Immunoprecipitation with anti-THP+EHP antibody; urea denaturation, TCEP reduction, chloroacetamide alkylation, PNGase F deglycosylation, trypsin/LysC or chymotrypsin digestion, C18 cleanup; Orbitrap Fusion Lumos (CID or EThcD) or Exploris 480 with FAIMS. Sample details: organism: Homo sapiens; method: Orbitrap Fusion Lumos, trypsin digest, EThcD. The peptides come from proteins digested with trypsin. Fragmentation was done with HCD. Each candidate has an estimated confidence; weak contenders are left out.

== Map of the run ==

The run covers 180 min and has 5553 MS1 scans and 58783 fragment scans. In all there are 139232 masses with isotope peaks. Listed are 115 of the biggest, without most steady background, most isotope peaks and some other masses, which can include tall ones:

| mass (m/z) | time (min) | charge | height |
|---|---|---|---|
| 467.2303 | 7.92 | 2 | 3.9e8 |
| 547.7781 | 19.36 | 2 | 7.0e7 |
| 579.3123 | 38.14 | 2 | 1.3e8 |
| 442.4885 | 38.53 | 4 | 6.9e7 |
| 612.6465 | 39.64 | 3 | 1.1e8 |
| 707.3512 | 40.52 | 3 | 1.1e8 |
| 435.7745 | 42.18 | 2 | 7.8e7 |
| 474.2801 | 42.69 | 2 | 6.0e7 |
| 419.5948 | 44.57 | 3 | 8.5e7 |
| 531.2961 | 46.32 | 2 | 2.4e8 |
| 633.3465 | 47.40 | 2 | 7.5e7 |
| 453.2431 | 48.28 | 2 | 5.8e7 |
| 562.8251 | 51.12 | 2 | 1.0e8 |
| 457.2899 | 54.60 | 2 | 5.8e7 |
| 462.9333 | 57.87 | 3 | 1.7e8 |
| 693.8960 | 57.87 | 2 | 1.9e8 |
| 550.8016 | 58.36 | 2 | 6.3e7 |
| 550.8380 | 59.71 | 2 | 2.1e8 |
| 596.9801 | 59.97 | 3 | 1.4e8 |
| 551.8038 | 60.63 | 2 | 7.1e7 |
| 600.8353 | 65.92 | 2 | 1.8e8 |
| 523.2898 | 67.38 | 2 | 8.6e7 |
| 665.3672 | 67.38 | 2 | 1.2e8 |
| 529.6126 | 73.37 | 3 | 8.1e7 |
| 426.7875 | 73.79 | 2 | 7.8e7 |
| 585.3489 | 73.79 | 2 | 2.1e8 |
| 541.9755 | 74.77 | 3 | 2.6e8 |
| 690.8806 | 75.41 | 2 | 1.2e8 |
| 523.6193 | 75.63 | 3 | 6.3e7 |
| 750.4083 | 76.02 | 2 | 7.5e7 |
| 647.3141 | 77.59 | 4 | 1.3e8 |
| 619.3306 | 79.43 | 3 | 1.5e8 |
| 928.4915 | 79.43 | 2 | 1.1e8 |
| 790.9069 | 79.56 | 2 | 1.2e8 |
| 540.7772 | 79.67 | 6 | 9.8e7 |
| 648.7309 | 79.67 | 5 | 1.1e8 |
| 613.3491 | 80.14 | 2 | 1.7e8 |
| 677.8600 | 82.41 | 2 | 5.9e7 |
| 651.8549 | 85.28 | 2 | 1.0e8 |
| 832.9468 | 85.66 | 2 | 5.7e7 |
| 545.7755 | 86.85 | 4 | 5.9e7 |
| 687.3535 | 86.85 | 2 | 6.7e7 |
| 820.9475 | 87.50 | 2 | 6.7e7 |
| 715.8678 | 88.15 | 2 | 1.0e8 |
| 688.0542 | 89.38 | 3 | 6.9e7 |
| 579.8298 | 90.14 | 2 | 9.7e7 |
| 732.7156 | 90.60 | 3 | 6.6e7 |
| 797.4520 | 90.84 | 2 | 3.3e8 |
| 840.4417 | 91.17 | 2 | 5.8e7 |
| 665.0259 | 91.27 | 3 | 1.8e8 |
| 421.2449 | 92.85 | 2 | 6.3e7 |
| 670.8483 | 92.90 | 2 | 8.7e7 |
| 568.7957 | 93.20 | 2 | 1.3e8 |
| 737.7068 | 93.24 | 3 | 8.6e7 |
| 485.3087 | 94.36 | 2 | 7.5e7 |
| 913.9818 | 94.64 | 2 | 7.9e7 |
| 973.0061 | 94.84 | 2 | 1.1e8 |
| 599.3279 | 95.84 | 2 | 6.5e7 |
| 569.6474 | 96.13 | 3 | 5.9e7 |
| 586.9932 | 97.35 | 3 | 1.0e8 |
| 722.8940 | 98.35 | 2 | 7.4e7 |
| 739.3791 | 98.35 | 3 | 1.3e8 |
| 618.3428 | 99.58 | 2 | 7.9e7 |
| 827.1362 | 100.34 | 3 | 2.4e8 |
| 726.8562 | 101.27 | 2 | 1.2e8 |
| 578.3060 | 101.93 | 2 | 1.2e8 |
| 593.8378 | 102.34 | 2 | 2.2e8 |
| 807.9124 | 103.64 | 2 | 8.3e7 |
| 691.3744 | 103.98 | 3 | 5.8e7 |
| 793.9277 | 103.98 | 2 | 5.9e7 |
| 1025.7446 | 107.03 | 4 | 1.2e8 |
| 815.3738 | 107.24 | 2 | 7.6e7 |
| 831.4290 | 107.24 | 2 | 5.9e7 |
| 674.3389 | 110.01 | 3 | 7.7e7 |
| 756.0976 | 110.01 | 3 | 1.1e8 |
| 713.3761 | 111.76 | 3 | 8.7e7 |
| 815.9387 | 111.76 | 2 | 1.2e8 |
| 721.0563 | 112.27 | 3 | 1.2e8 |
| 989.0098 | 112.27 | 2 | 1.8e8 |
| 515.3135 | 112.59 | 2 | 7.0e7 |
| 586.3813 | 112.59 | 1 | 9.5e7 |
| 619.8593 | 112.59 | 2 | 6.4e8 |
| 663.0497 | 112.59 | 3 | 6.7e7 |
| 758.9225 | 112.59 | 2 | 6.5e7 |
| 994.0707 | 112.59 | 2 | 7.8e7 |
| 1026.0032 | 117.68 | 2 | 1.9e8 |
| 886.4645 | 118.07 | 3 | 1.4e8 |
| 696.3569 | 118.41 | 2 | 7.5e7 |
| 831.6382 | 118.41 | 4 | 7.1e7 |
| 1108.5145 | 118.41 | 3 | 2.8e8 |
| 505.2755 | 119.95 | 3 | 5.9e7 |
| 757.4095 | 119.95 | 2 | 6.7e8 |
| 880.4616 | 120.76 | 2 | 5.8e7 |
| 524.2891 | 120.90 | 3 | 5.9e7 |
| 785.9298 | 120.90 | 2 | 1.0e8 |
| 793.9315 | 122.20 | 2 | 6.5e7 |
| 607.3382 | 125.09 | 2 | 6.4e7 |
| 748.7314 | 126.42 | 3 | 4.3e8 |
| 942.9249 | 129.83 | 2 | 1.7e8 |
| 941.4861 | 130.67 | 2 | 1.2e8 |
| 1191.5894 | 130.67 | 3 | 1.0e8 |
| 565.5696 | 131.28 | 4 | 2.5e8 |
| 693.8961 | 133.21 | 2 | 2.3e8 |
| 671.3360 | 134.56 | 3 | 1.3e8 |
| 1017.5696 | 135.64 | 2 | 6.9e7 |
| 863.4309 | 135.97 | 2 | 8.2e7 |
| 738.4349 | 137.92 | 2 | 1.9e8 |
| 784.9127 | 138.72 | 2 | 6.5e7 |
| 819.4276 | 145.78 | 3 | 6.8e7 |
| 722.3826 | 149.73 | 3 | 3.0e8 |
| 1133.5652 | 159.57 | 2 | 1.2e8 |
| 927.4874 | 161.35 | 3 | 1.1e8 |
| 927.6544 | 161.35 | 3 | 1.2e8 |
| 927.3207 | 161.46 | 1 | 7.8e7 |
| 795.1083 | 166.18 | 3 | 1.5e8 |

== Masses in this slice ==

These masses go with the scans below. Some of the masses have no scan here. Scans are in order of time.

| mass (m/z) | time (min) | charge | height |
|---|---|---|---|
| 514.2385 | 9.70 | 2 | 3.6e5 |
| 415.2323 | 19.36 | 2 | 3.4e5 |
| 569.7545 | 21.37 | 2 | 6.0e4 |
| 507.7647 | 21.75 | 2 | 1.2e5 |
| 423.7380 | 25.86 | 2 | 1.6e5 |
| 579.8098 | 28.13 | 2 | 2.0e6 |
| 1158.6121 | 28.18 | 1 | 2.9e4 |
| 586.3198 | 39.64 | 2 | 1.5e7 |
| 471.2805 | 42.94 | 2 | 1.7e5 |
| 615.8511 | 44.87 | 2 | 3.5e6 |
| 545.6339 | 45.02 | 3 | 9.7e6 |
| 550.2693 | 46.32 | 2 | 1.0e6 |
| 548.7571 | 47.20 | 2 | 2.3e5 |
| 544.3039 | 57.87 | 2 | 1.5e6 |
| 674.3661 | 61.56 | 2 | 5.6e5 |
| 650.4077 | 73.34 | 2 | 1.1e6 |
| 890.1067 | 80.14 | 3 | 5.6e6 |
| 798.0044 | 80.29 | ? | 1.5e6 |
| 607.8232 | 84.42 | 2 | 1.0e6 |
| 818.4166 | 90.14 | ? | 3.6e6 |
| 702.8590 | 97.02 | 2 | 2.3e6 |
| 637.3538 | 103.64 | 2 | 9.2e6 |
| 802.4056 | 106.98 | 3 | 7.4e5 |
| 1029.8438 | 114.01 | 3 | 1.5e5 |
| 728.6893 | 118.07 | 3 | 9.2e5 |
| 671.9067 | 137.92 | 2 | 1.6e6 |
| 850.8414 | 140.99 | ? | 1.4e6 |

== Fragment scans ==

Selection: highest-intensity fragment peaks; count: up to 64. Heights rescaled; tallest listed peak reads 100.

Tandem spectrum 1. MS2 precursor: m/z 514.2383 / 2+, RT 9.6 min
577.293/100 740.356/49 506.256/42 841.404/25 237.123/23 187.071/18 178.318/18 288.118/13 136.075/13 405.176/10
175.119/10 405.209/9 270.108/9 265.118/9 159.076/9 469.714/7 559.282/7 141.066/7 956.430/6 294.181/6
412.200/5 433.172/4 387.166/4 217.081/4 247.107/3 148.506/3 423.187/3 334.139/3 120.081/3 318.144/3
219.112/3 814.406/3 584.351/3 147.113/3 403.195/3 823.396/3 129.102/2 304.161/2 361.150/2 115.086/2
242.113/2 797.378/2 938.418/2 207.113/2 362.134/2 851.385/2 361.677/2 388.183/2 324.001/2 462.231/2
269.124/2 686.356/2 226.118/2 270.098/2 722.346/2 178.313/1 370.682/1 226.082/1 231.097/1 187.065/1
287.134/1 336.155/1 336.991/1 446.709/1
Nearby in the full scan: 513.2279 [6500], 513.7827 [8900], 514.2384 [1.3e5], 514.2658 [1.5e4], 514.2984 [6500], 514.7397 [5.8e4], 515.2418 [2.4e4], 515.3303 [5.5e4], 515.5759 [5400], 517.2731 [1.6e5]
Potential peptides:
1. ADTYATTER [99%]
Peaks accounted for:
ion	m/z
y5	577.293
y6	740.356
y4	506.256
y7	841.404
int(TY-CO)	237.123
b2	187.071
b3	288.118
imm. Y	136.075
y1	175.119
y3	405.209
b3-H2O	270.108
int(TY)	265.118
a2	159.076
y8-H2O++	469.714
y5-H2O	559.282
y8	956.430
y7-H2O++	412.200
b4-H2O	433.172
int(DT)	217.081
int(TY-H2O)	247.107
int(TYA-H2O)	318.144
y7-H2O	823.396
y2	304.161
y8-H2O	938.418
y6-H2O++	361.677
y3-NH3	388.183
y6-H2O	722.346
y6++	370.682
int(TE)	231.097
y2-NH3	287.134
int(TYA)	336.155

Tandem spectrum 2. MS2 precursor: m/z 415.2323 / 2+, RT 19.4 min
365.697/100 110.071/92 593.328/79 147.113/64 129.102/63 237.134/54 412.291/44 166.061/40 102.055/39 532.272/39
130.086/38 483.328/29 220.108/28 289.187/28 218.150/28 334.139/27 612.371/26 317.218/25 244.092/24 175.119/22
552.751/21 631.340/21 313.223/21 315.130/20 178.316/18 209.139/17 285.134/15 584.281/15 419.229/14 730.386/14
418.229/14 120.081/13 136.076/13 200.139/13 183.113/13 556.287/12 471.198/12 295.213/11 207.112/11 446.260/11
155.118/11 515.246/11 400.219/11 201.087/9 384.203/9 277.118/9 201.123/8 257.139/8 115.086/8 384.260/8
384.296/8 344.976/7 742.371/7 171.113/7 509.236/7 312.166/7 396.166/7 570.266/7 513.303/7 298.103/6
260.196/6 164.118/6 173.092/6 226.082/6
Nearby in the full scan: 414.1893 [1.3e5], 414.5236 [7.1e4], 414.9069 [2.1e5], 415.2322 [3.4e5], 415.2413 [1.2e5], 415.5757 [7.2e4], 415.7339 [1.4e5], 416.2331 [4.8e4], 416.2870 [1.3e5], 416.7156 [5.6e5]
Potential peptides:
1. VHFEGLK [99%]
Peaks accounted for:
ion	m/z
y6++	365.697
imm. H	110.071
y5	593.328
y1	147.113
y1-H2O	129.102
b2	237.134
imm. E	102.055
y1-NH3	130.086
int(FEG)	334.139
y3	317.218
a2	209.139
y6	730.386
imm. F	120.081
int(HFEG)	471.198
y4	446.260
b3	384.203
b5	570.266
y2	260.196
Apparently also in the isolation window: KAIVAEVNEAAK (3+), giving b2 200.139, y2 218.150, y3 289.187, b3 313.223, b4 412.291, y4 418.229, b5 483.328, y5 532.272, b6 612.371, y6 631.340

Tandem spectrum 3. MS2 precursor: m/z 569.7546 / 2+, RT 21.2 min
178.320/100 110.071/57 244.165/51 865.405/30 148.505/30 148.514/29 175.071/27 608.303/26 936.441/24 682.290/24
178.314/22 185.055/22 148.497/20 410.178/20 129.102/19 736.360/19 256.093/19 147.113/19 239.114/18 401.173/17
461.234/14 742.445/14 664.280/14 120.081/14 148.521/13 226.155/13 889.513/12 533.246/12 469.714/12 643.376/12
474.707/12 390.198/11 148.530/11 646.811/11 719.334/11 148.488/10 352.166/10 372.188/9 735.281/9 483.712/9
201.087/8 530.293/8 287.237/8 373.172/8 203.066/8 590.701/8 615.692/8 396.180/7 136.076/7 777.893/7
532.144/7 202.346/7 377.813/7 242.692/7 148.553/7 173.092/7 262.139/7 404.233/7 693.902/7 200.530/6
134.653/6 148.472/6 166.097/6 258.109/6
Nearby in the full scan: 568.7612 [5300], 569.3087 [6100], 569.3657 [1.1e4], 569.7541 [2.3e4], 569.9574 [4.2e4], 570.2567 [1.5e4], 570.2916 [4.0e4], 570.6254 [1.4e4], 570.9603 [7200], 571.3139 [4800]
Potential peptides:
1. DSAEQFAQDK [99%]
Peaks accounted for:
ion	m/z
y7	865.405
a2	175.071
y5	608.303
y8	936.441
b2-H2O	185.055
y1-H2O	129.102
y6	736.360
b3-H2O	256.093
y1	147.113
y4	461.234
imm. F	120.081
y3	390.198
y6-NH3	719.334
y3-H2O	372.188
y3-NH3	373.172
b2	203.066
y2	262.139

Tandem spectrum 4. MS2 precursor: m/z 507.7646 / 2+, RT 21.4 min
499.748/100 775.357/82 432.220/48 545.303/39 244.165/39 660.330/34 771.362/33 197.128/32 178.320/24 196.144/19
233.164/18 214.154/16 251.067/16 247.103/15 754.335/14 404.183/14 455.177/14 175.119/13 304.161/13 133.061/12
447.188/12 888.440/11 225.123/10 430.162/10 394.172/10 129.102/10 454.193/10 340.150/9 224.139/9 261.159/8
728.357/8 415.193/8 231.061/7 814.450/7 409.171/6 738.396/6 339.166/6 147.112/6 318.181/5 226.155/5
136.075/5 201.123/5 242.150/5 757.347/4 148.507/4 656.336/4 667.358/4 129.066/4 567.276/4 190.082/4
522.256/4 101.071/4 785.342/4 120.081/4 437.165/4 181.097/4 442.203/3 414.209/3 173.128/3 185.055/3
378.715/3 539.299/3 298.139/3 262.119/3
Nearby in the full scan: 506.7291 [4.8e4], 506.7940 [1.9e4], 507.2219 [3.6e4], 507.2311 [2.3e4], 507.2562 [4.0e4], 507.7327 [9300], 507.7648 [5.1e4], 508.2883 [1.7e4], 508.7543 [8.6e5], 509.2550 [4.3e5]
Potential peptides: unassigned
A peptide near this m/z would explain some peaks: QLDDIQER (2+), giving y1 175.119, b2 242.150, y2 304.161, y3 432.220, y4 545.303, y5 660.330, y6 775.357, y7 888.440

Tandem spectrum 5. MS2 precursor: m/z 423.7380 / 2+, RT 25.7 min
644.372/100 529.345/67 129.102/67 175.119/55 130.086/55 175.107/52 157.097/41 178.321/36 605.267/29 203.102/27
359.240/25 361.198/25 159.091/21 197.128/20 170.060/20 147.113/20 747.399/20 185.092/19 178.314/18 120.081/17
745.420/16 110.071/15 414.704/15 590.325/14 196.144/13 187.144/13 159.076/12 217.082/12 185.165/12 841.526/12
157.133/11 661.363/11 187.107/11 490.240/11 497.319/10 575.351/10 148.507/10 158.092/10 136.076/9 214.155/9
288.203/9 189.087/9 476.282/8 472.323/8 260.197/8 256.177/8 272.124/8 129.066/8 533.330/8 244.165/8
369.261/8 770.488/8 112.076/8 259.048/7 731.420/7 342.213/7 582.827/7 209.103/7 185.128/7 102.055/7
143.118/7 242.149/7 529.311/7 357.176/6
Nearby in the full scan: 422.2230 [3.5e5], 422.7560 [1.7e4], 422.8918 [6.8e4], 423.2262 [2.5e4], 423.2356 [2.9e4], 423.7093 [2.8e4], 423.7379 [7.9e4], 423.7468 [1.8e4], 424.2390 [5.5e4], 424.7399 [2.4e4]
Potential peptides:
1. TTDGIALR [85%]
2. TTDGLALR [15%]
Peaks accounted for (first sequence):
ion	m/z
y6	644.372
y5	529.345
y1	175.119
a2	175.107
b2	203.102
y3	359.240
b2-H2O	185.092
y7	745.420
y1-NH3	158.092
y2	288.203
y4	472.323
y3-NH3	342.213
int(GIA)	242.149
int(DGIA)	357.176

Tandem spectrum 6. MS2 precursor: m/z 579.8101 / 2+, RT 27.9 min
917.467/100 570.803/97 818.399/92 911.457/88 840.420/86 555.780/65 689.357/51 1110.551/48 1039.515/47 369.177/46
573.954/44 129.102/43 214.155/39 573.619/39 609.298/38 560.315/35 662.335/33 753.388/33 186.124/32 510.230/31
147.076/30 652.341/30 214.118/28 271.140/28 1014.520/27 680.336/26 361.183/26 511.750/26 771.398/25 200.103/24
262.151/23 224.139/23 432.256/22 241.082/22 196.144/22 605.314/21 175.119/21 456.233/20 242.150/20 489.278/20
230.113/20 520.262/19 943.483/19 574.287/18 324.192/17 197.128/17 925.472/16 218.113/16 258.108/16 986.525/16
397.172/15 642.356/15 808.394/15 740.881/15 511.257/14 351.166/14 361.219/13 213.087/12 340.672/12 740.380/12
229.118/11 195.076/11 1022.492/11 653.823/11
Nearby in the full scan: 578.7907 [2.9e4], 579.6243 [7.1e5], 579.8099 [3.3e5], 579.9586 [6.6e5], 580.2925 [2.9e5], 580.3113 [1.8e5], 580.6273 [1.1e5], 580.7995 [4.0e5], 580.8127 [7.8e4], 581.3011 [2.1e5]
Potential peptides:
1. QLVEEQAVSR [99%]
Peaks accounted for:
ion	m/z
y8	917.467
prec-H2O++	570.803
y7	818.399
y6	689.357
a2	214.155
y5	560.315
y2	262.151
b2-H2O	224.139
y4	432.256
y1	175.119
b2	242.150
b3-NH3	324.192
y3	361.219

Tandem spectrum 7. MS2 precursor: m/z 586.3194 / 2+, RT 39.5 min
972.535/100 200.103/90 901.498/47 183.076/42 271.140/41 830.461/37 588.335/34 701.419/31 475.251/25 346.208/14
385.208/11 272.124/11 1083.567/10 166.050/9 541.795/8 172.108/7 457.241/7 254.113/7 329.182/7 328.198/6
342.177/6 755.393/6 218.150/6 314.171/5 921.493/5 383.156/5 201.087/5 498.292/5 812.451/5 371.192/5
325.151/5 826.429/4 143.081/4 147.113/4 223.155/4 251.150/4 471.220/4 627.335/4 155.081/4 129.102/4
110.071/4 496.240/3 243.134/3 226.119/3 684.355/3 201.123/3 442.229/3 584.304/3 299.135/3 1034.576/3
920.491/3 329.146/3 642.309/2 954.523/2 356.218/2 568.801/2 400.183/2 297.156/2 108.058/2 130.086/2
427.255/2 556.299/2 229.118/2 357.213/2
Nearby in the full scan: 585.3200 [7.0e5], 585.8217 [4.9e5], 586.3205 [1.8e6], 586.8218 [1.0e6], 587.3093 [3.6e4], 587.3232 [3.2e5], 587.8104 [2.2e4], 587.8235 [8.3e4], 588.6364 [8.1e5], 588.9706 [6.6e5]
Potential peptides:
1. AQAAEIIEQAK [99%]
Peaks accounted for:
ion	m/z
y9	972.535
b2	200.103
y8	901.498
b2-NH3	183.076
b3	271.140
y7	830.461
y5	588.335
y6	701.419
y4	475.251
y3	346.208
int(AAEI)	385.208
int(AAE)	272.124
y10-NH3	1083.567
y10-H2O++	541.795
a2	172.108
y4-H2O	457.241
b3-NH3	254.113
y3-NH3	329.182
y3-H2O	328.198
b4	342.177
y2	218.150
int(AEI)	314.171
int(AE)	201.087
y7-H2O	812.451
int(IEQ)	371.192
b4-NH3	325.151
b8	826.429
int(AA)	143.081
y1	147.113
b5	471.220
y1-H2O	129.102
int(EI)	243.134
y2-NH3	201.123
int(IEQA)	442.229
b6	584.304
int(EQA)	329.146
y9-H2O	954.523
int(EII)	356.218
int(QAAE)	400.183
y1-NH3	130.086
int(AEII)	427.255

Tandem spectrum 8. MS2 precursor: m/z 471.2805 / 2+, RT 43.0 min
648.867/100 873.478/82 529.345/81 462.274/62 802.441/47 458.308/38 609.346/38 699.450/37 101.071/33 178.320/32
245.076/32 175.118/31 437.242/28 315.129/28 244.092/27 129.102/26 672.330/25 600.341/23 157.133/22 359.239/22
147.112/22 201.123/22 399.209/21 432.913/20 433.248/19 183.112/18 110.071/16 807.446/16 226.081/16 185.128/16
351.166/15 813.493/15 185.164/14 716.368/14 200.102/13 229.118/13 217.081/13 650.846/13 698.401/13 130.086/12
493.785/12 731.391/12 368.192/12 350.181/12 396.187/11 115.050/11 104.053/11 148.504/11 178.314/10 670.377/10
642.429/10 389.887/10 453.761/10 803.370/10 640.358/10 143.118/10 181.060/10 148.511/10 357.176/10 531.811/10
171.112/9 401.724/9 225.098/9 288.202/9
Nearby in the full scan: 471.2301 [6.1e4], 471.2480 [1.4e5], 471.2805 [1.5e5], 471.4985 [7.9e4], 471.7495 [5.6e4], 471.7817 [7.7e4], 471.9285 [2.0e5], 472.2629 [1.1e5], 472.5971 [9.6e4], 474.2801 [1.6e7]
Potential peptides:
1. QNGLAVALR [99%]
Peaks accounted for:
ion	m/z
y5	529.345
prec-H2O++	462.274
y4	458.308
y7	699.450
a1	101.071
y1	175.118
y3	359.239
b2-NH3	226.081
y8	813.493
b4-NH3	396.187
y6	642.429
b2-H2O	225.098
y2	288.202

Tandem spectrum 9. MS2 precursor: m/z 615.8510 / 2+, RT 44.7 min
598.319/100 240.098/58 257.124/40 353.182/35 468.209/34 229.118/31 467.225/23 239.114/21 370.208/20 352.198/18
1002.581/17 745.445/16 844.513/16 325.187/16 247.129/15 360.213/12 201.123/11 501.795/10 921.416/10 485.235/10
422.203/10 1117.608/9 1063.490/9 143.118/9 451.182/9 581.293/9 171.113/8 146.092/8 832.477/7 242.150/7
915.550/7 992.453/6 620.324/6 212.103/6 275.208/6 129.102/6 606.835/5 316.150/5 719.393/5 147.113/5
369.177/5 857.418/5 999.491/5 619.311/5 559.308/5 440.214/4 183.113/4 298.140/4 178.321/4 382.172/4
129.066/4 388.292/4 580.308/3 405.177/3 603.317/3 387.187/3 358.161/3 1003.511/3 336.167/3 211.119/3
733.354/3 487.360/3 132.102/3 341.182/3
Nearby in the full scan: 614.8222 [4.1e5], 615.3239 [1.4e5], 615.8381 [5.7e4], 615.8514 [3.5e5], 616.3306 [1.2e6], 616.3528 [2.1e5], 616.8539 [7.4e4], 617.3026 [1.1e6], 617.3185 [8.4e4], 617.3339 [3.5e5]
Potential peptides:
1. LDSAVEEVIKK [99%]
Peaks accounted for:
ion	m/z
b2	229.118
y9	1002.581
y6	745.445
y7	844.513
a2	201.123
y9++	501.795
y10	1117.608
y8	915.550
y2	275.208
y1-H2O	129.102
b3	316.150
y1	147.113
b4-H2O	369.177
y10++	559.308
b3-H2O	298.140
y3	388.292
b4	387.187
int(VEE)	358.161
y4	487.360

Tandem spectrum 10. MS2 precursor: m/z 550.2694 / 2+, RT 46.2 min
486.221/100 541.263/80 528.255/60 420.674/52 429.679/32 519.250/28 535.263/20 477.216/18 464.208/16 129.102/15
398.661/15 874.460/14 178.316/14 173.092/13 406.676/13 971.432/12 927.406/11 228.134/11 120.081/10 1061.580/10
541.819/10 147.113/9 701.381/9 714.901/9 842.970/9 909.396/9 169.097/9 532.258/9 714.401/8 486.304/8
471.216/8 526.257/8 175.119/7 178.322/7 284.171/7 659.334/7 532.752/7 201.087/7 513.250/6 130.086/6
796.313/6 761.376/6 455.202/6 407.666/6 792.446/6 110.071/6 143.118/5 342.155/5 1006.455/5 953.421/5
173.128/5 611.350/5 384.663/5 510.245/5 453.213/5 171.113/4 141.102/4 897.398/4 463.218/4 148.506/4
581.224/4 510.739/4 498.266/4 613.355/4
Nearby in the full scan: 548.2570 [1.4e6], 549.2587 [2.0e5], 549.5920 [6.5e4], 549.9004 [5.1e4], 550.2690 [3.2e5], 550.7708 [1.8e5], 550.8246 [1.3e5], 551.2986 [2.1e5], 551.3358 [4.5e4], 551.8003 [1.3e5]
Potential peptides: unassigned

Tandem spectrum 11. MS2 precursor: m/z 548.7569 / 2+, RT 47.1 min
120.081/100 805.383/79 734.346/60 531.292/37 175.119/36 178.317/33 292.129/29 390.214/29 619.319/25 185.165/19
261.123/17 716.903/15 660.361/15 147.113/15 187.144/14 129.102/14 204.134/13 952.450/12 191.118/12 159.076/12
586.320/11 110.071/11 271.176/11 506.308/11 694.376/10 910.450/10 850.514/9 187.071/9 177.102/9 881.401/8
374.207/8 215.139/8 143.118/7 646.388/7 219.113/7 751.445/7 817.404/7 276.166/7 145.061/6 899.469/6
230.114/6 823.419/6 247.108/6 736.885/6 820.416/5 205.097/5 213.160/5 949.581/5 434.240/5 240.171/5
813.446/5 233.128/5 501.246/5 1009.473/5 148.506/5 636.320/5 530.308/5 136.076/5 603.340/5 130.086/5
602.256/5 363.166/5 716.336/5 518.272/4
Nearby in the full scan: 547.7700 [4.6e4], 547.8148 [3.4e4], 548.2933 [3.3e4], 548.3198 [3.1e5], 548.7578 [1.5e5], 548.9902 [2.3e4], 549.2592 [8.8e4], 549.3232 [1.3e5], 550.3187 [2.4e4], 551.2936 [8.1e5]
Potential peptides:
1. SGFADTQWGK [99%]
Peaks accounted for:
ion	m/z
imm. F	120.081
y7	805.383
y6	734.346
b3	292.129
y3	390.214
y5	619.319
y1	147.113
y1-H2O	129.102
y2	204.134
y8	952.450
int(FA-CO)	191.118
int(AD-CO)	159.076
int(AD)	187.071
int(GF-CO)	177.102
int(FA)	219.113
b2	145.061
int(TQ)	230.114
int(GF)	205.097
y4-NH3	501.246
y9	1009.473
y1-NH3	130.086
b4	363.166
y6-H2O	716.336
y4	518.272

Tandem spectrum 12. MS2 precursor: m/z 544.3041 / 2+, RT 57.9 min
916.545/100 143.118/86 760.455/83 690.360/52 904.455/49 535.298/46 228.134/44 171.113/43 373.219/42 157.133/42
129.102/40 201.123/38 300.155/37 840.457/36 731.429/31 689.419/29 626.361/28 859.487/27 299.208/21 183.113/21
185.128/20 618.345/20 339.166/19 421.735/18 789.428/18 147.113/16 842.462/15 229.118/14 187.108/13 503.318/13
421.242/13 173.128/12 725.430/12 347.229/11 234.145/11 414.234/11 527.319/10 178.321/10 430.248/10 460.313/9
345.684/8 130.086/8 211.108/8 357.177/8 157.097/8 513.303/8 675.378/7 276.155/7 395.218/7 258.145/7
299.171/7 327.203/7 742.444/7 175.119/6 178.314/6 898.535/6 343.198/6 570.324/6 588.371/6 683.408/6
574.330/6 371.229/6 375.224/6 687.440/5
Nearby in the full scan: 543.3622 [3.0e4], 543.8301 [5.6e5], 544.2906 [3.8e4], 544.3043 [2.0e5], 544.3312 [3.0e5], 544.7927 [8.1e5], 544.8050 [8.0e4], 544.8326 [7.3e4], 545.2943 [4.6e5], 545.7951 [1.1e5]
Potential peptides:
1. EVQLDKVEK [99%]
Peaks accounted for:
ion	m/z
prec-H2O++	535.298
y1-H2O	129.102
a2	201.123
y6	731.429
y7	859.487
y5	618.345
b3-H2O	339.166
y7-NH3++	421.735
y1	147.113
y7-NH3	842.462
b2	229.118
y4	503.318
y7-H2O++	421.242
y7++	430.248
y1-NH3	130.086
b2-H2O	211.108
b3	357.177
y2	276.155
y2-H2O	258.145
int(DKV)	343.198
y3	375.224

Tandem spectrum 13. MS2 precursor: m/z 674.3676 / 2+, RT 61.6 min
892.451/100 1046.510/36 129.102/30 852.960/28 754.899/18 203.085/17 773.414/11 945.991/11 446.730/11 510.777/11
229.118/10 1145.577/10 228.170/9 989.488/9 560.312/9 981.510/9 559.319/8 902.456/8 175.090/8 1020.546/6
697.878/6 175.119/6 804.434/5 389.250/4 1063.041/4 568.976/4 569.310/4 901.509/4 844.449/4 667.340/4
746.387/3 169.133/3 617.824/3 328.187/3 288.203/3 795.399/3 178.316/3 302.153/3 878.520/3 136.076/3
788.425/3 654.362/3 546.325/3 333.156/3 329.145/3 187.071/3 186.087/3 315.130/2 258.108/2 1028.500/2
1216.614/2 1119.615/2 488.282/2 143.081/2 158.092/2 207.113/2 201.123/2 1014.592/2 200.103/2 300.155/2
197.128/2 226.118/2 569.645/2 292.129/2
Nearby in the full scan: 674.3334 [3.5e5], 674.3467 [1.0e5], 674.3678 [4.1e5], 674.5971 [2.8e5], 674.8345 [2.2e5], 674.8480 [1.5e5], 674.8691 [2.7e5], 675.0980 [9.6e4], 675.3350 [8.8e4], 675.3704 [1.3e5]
Potential peptides:
1. IDVKPQYDITR [99%]
Peaks accounted for:
ion	m/z
y7	892.451
y7++	446.730
y8++	510.777
b2	229.118
y9++	560.312
y8	1020.546
y1	175.119
y3	389.250
b7	844.449
y5	667.340
y10++	617.824
b3	328.187
y6	795.399
imm. Y	136.076
y9	1119.615
y1-NH3	158.092
a2	201.123

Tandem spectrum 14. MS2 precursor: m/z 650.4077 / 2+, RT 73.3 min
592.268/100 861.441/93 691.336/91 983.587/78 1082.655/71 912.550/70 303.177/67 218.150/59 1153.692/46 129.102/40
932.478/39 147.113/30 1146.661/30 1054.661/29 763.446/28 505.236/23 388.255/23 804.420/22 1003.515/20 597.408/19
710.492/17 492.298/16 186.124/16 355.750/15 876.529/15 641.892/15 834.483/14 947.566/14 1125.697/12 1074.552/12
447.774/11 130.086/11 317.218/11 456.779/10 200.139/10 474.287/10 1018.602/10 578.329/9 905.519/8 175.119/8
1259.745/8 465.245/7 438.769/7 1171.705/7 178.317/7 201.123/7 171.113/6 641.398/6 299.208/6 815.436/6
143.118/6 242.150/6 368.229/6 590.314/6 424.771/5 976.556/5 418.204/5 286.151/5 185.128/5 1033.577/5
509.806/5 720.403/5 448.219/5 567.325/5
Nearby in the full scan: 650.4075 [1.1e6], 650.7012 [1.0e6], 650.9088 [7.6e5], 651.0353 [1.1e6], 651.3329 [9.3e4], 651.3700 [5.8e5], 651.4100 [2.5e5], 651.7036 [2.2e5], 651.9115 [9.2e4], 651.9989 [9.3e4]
Potential peptides:
1. RLITLISDAVAK [90%]
Peaks accounted for:
ion	m/z
b9	983.587
b10	1082.655
b8	912.550
y2	218.150
b11	1153.692
y1-H2O	129.102
y1	147.113
a10	1054.661
y4	388.255
b5	597.408
b6	710.492
b9++	492.298
b6++	355.750
prec-NH3++	641.892
y11-H2O	1125.697
b8-H2O++	447.774
y1-NH3	130.086
y3	317.218
b8++	456.779
y2-H2O	200.139
y2-NH3	201.123
prec-H2O++	641.398
int(AVA)	242.150
y6	590.314
Apparently also in the isolation window: LGKPNGPVLAAAGLVSSDQR (3+), giving b2 171.113, y1 175.119, b3 299.208, y2 303.177, y3 418.204, y4 505.236, b6 567.325, y5 592.268, y6 691.336, b8 763.446, y7 804.420, y8 861.441, b9 876.529, y9 932.478, b10 947.566, y10 1003.515, b11 1018.602, y11 1074.552, b13 1146.661, b14 1259.745

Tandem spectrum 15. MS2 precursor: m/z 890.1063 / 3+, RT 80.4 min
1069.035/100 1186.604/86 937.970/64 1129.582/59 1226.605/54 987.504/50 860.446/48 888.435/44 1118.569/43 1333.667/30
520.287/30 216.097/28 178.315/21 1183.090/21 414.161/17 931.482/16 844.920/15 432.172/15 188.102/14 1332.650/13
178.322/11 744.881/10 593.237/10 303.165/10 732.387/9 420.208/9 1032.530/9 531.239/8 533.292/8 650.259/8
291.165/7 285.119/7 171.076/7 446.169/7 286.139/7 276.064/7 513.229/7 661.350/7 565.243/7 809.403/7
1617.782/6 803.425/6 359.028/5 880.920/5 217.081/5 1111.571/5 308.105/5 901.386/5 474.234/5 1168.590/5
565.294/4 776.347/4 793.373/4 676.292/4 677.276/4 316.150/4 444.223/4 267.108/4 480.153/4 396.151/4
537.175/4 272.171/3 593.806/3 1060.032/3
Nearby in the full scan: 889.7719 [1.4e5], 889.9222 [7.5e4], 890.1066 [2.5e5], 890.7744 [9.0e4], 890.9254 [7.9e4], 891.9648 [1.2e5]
Potential peptides: none found

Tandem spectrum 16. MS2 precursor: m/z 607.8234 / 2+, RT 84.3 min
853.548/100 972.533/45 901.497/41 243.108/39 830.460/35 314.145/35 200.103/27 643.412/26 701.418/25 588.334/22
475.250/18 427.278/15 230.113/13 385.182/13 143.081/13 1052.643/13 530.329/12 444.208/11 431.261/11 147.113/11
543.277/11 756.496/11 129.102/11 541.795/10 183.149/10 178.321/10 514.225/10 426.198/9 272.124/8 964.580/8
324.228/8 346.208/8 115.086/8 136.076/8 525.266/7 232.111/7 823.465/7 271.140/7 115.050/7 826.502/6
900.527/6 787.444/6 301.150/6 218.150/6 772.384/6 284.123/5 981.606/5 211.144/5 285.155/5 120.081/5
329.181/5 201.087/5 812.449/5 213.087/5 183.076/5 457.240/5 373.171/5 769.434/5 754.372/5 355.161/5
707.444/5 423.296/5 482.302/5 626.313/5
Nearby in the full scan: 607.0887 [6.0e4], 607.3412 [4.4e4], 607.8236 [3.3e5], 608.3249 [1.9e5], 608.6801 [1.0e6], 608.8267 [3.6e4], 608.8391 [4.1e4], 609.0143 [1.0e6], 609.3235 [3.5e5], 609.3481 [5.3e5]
Relative to scan 7, this peptide measures about 43.01 Da heavier. Recurring here: scan 7's y2, y3, y4, y5, y6, y7, y8 and y9. Shifted by that mass: that scan's b2 to 243.108, b3 to 314.145, b4 to 385.182, b5 to 514.225.
Potential peptides:
1. [Carbamyl]-AQAAEIIEQAK [90%]
Peaks accounted for:
ion	m/z
y9	972.533
y8	901.497
b2	243.108
y7	830.460
b3	314.145
int(QA)	200.103
y6	701.418
y5	588.334
y4	475.250
b4	385.182
int(AA)	143.081
y1	147.113
y1-H2O	129.102
y10-H2O++	541.795
b5	514.225
int(AAE)	272.124
y3	346.208
int(AA-CO)	115.086
int(QAA)	271.140
b1	115.050
y2	218.150
y3-NH3	329.181
int(AE)	201.087
y7-H2O	812.449
int(AE-H2O)	183.076
y4-H2O	457.240

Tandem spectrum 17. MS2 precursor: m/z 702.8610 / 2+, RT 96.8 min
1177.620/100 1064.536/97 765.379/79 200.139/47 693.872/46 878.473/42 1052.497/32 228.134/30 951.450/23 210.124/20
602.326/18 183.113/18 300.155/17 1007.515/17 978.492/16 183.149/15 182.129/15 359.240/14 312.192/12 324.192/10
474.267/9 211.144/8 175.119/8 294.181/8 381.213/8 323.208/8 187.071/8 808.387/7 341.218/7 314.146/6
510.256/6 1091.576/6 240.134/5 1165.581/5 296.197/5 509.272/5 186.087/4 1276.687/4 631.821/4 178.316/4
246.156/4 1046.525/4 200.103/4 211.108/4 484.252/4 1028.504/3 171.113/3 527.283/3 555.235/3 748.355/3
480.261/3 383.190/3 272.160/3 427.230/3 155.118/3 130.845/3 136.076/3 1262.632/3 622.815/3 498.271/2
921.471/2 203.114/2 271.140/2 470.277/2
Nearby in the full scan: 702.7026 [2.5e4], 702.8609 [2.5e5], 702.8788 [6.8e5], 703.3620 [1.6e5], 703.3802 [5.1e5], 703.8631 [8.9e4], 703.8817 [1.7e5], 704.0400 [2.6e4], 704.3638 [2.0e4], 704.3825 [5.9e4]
Potential peptides:
1. AAPITWPIGC[Carbamidomethyl]YR [99%]
Peaks accounted for:
ion	m/z
y8	1052.497
y7	951.450
int(PIT)	312.192
y1	175.119
int(PIT-H2O)	294.181
b3	240.134
y9	1165.581
y10++	631.821
y4	555.235
y6++	383.190
imm. Y	136.076
y10	1262.632
y10-H2O++	622.815
int(PITW)	498.271
Apparently also in the isolation window: QVIGEIYQDLAR (2+), giving b2 228.134, y2 246.156, b3 341.218, y3 359.240, y4 474.267, b5 527.283, y5 602.326, y7 878.473, y8 1007.515, y9 1064.536, y10 1177.620, y11 1276.687

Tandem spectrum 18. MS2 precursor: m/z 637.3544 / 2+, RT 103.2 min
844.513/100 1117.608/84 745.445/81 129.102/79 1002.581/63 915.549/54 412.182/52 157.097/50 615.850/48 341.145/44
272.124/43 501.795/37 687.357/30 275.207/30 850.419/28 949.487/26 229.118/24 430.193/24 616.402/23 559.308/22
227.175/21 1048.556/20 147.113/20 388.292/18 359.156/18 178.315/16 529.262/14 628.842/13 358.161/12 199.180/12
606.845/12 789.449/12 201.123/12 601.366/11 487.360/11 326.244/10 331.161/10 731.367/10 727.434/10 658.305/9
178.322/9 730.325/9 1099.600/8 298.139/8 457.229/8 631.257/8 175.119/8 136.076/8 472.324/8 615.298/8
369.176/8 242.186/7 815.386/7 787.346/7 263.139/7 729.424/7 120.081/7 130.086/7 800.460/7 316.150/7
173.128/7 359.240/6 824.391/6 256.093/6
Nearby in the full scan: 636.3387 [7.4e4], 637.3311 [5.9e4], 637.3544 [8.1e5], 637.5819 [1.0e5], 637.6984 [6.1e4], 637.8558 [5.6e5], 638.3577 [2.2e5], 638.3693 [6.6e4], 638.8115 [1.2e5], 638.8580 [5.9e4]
Against scan 9, the neutral mass is about 43.01 Da heavier. Shared peaks include that scan's y4, y6, y7, y8, y9, y9++, y10 and y10++. Shifted by that mass: scan 9's b2 to 272.124, b3 to 359.156, b4 to 430.193.
Potential peptides:
1. [Carbamyl]-LDSAVEEVIKK [90%]
Peaks accounted for:
ion	m/z
y7	844.513
y10	1117.608
y6	745.445
a1	129.102
y9	1002.581
y8	915.549
b4-H2O	412.182
b1	157.097
b3-H2O	341.145
b2	272.124
y9++	501.795
y2	275.207
int(VE)	229.118
b4	430.193
y5	616.402
y10++	559.308
y1	147.113
y3	388.292
b3	359.156
b5	529.262
prec-NH3++	628.842
int(VEE)	358.161
int(VE-CO)	201.123
y4	487.360
a3	331.161
y6-H2O	727.434
b6	658.305
y10-H2O	1099.600
int(VEEV)	457.229
int(IK)	242.186
b7	787.346
y1-NH3	130.086

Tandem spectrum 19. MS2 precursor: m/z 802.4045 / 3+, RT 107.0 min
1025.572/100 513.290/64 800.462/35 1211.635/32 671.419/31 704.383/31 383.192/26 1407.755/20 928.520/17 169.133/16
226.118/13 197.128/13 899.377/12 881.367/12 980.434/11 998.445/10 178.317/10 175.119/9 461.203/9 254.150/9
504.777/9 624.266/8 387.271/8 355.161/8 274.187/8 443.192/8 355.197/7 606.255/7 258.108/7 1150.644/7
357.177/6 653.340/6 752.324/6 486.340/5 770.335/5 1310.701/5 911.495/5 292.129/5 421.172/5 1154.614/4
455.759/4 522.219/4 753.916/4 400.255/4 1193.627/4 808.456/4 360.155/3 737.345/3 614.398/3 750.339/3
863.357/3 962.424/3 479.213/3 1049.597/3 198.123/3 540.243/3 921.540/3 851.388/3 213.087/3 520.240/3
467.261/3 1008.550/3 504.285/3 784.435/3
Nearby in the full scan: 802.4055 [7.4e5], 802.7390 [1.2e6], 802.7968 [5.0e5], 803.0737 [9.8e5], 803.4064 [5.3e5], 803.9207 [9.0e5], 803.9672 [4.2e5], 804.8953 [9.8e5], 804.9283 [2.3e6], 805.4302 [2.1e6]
Potential peptides: not identified

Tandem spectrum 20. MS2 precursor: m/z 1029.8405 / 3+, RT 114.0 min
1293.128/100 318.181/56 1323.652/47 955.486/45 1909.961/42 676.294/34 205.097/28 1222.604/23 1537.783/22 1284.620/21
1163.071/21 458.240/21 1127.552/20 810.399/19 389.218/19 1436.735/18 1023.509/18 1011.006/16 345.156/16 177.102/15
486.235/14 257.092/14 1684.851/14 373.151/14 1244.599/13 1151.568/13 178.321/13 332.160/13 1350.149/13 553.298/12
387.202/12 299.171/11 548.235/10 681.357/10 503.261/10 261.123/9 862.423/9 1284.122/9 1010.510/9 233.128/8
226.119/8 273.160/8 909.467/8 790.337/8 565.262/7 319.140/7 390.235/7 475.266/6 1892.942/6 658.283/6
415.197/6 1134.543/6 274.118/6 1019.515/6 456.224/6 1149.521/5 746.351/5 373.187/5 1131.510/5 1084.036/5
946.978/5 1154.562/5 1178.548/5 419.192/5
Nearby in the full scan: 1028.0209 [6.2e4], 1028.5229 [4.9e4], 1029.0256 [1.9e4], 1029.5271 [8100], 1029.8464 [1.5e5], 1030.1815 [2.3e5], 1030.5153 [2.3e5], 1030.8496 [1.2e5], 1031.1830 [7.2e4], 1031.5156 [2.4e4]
Potential peptides:
1. GFLANPYASEQPQFTITAQNVEQYKDK [99%]
Peaks accounted for:
ion	m/z
y22++	1293.128
b3	318.181
y11	1323.652
y16++	955.486
y16	1909.961
int(PYASEQ)	676.294
b2	205.097
y10	1222.604
y13	1537.783
y22-NH3++	1284.620
y20++	1163.071
y19++	1127.552
y6	810.399
b4	389.218
y12	1436.735
y8	1023.509
y17-NH3++	1011.006
a2	177.102
b5-NH3	486.235
y14	1684.851
y21++	1244.599
y9	1151.568
int(PYA)	332.160
y23++	1350.149
y4	553.298
int(LAN)	299.171
int(PYASE)	548.235
y5	681.357
b5	503.261
int(PY)	261.123
y22-H2O++	1284.122
y17-H2O++	1010.510
int(PY-CO)	233.128
int(QP)	226.119
y7	909.467
y3	390.235
a5	475.266
y16-NH3	1892.942
y9-NH3	1134.543
y17++	1019.515
b7-NH3	746.351
int(PQF)	373.187
y18++	1084.036
y16-NH3++	946.978
y20-NH3++	1154.562
b11	1178.548
int(PYAS)	419.192

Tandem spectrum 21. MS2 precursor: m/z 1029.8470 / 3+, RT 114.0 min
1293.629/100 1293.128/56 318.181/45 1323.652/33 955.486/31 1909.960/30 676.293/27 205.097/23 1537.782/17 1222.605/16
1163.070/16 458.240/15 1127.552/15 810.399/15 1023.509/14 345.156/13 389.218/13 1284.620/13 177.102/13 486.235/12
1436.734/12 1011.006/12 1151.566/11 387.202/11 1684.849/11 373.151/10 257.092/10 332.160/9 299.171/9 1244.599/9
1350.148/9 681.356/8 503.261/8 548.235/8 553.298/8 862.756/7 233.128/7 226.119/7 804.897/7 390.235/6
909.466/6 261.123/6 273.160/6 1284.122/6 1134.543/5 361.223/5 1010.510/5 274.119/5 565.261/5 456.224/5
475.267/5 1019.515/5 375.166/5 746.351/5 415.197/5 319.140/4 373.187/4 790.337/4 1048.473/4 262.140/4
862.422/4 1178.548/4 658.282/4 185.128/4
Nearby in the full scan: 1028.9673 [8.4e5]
Same precursor as scan 20 and at about the same time. Recurring here: that scan's y16, y16++, y17++, y19++, y20++, y21++, y22++ and y23++.
Potential peptides:
1. GFLANPYASEQPQFTITAQNVEQYKDK [90%]
Peaks accounted for:
ion	m/z
y22++ M+1	1293.629
y22++	1293.128
b3	318.181
y11	1323.652
y16++	955.486
y16	1909.960
int(PYASEQ)	676.293
b2	205.097
y13	1537.782
y10	1222.605
y20++	1163.070
y19++	1127.552
y6	810.399
y8	1023.509
b4	389.218
y22-NH3++	1284.620
a2	177.102
b5-NH3	486.235
y12	1436.734
y17-NH3++	1011.006
y9	1151.566
y14	1684.849
int(PYA)	332.160
int(LAN)	299.171
y21++	1244.599
y23++	1350.148
y5	681.356
b5	503.261
int(PYASE)	548.235
y4	553.298
int(PY-CO)	233.128
int(QP)	226.119
y3	390.235
y7	909.466
int(PY)	261.123
y22-H2O++	1284.122
y9-NH3	1134.543
a4	361.223
y17-H2O++	1010.510
a5	475.267
y17++	1019.515
int(NPY)	375.166
b7-NH3	746.351
int(PQF)	373.187
y2	262.140
b11	1178.548
int(LA)	185.128

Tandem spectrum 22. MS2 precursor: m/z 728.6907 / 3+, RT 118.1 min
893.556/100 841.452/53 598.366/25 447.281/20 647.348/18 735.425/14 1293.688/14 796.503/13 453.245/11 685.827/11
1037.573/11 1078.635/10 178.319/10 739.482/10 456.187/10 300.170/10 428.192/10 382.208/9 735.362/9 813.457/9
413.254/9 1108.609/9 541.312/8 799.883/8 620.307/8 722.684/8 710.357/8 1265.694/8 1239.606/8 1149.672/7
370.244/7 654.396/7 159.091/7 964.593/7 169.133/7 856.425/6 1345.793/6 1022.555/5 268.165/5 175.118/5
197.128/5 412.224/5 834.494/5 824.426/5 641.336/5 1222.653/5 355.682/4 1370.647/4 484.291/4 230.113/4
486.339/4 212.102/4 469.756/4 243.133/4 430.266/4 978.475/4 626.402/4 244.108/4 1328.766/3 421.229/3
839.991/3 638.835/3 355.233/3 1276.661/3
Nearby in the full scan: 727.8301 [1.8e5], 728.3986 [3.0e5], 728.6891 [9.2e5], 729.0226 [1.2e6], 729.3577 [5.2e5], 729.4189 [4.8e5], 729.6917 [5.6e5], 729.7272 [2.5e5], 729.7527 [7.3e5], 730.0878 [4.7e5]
Potential peptides:
1. QTGWLEVMGC[Carbamidomethyl]GMVHPNVLR [99%]
Peaks accounted for:
ion	m/z
y5	598.366
y6	735.425
y12++	685.827
b4-NH3	456.187
y13++	735.362
y14++	799.883
y11++	620.307
prec-H2O+++	722.684
y11	1239.606
y3-NH3	370.244
imm. W	159.091
y15++	856.425
y9	1022.555
y1	175.118
y7	834.494
y12	1370.647
y4-NH3	484.291
b2	230.113
b2-H2O	212.102

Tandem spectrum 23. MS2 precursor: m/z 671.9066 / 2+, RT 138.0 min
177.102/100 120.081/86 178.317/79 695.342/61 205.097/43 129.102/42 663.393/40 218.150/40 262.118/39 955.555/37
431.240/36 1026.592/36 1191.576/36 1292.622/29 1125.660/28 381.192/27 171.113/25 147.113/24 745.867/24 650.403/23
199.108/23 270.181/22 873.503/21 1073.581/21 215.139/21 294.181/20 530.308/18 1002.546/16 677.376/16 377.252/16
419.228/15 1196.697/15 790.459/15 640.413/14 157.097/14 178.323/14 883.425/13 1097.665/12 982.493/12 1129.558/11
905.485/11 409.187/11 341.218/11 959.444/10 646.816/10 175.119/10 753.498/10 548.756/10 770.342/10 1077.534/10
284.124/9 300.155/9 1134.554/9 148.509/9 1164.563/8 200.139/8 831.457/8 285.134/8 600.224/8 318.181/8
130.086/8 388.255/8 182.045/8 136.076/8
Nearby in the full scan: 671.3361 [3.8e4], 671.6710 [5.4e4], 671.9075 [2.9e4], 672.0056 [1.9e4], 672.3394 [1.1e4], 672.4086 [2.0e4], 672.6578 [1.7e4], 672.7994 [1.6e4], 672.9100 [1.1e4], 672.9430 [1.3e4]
Potential peptides: none found

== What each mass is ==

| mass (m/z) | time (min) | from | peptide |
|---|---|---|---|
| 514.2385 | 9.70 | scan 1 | ADTYATTER |
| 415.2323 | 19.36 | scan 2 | VHFEGLK |
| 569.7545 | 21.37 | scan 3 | DSAEQFAQDK |
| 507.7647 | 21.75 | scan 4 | unlabelled |
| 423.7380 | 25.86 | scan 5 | TTDGIALR |
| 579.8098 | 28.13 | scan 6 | QLVEEQAVSR |
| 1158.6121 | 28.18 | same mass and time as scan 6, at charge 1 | QLVEEQAVSR |
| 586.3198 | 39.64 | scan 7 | AQAAEIIEQAK |
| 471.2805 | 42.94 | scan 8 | QNGLAVALR |
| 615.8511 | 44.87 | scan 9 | LDSAVEEVIKK |
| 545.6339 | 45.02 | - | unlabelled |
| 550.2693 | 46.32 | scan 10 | unlabelled |
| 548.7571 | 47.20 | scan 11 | SGFADTQWGK |
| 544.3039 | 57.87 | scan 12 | EVQLDKVEK |
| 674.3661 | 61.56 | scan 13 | IDVKPQYDITR |
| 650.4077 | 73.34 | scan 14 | RLITLISDAVAK |
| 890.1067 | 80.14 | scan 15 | unlabelled |
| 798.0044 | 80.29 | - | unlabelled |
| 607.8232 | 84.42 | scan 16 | [Carbamyl]-AQAAEIIEQAK |
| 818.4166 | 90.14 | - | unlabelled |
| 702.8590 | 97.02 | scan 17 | AAPITWPIGC[Carbamidomethyl]YR |
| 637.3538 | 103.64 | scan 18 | [Carbamyl]-LDSAVEEVIKK |
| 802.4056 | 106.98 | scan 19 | unlabelled |
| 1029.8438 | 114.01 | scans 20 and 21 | GFLANPYASEQPQFTITAQNVEQYKDK |
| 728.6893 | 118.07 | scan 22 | QTGWLEVMGC[Carbamidomethyl]GMVHPNVLR |
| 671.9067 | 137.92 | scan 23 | unlabelled |
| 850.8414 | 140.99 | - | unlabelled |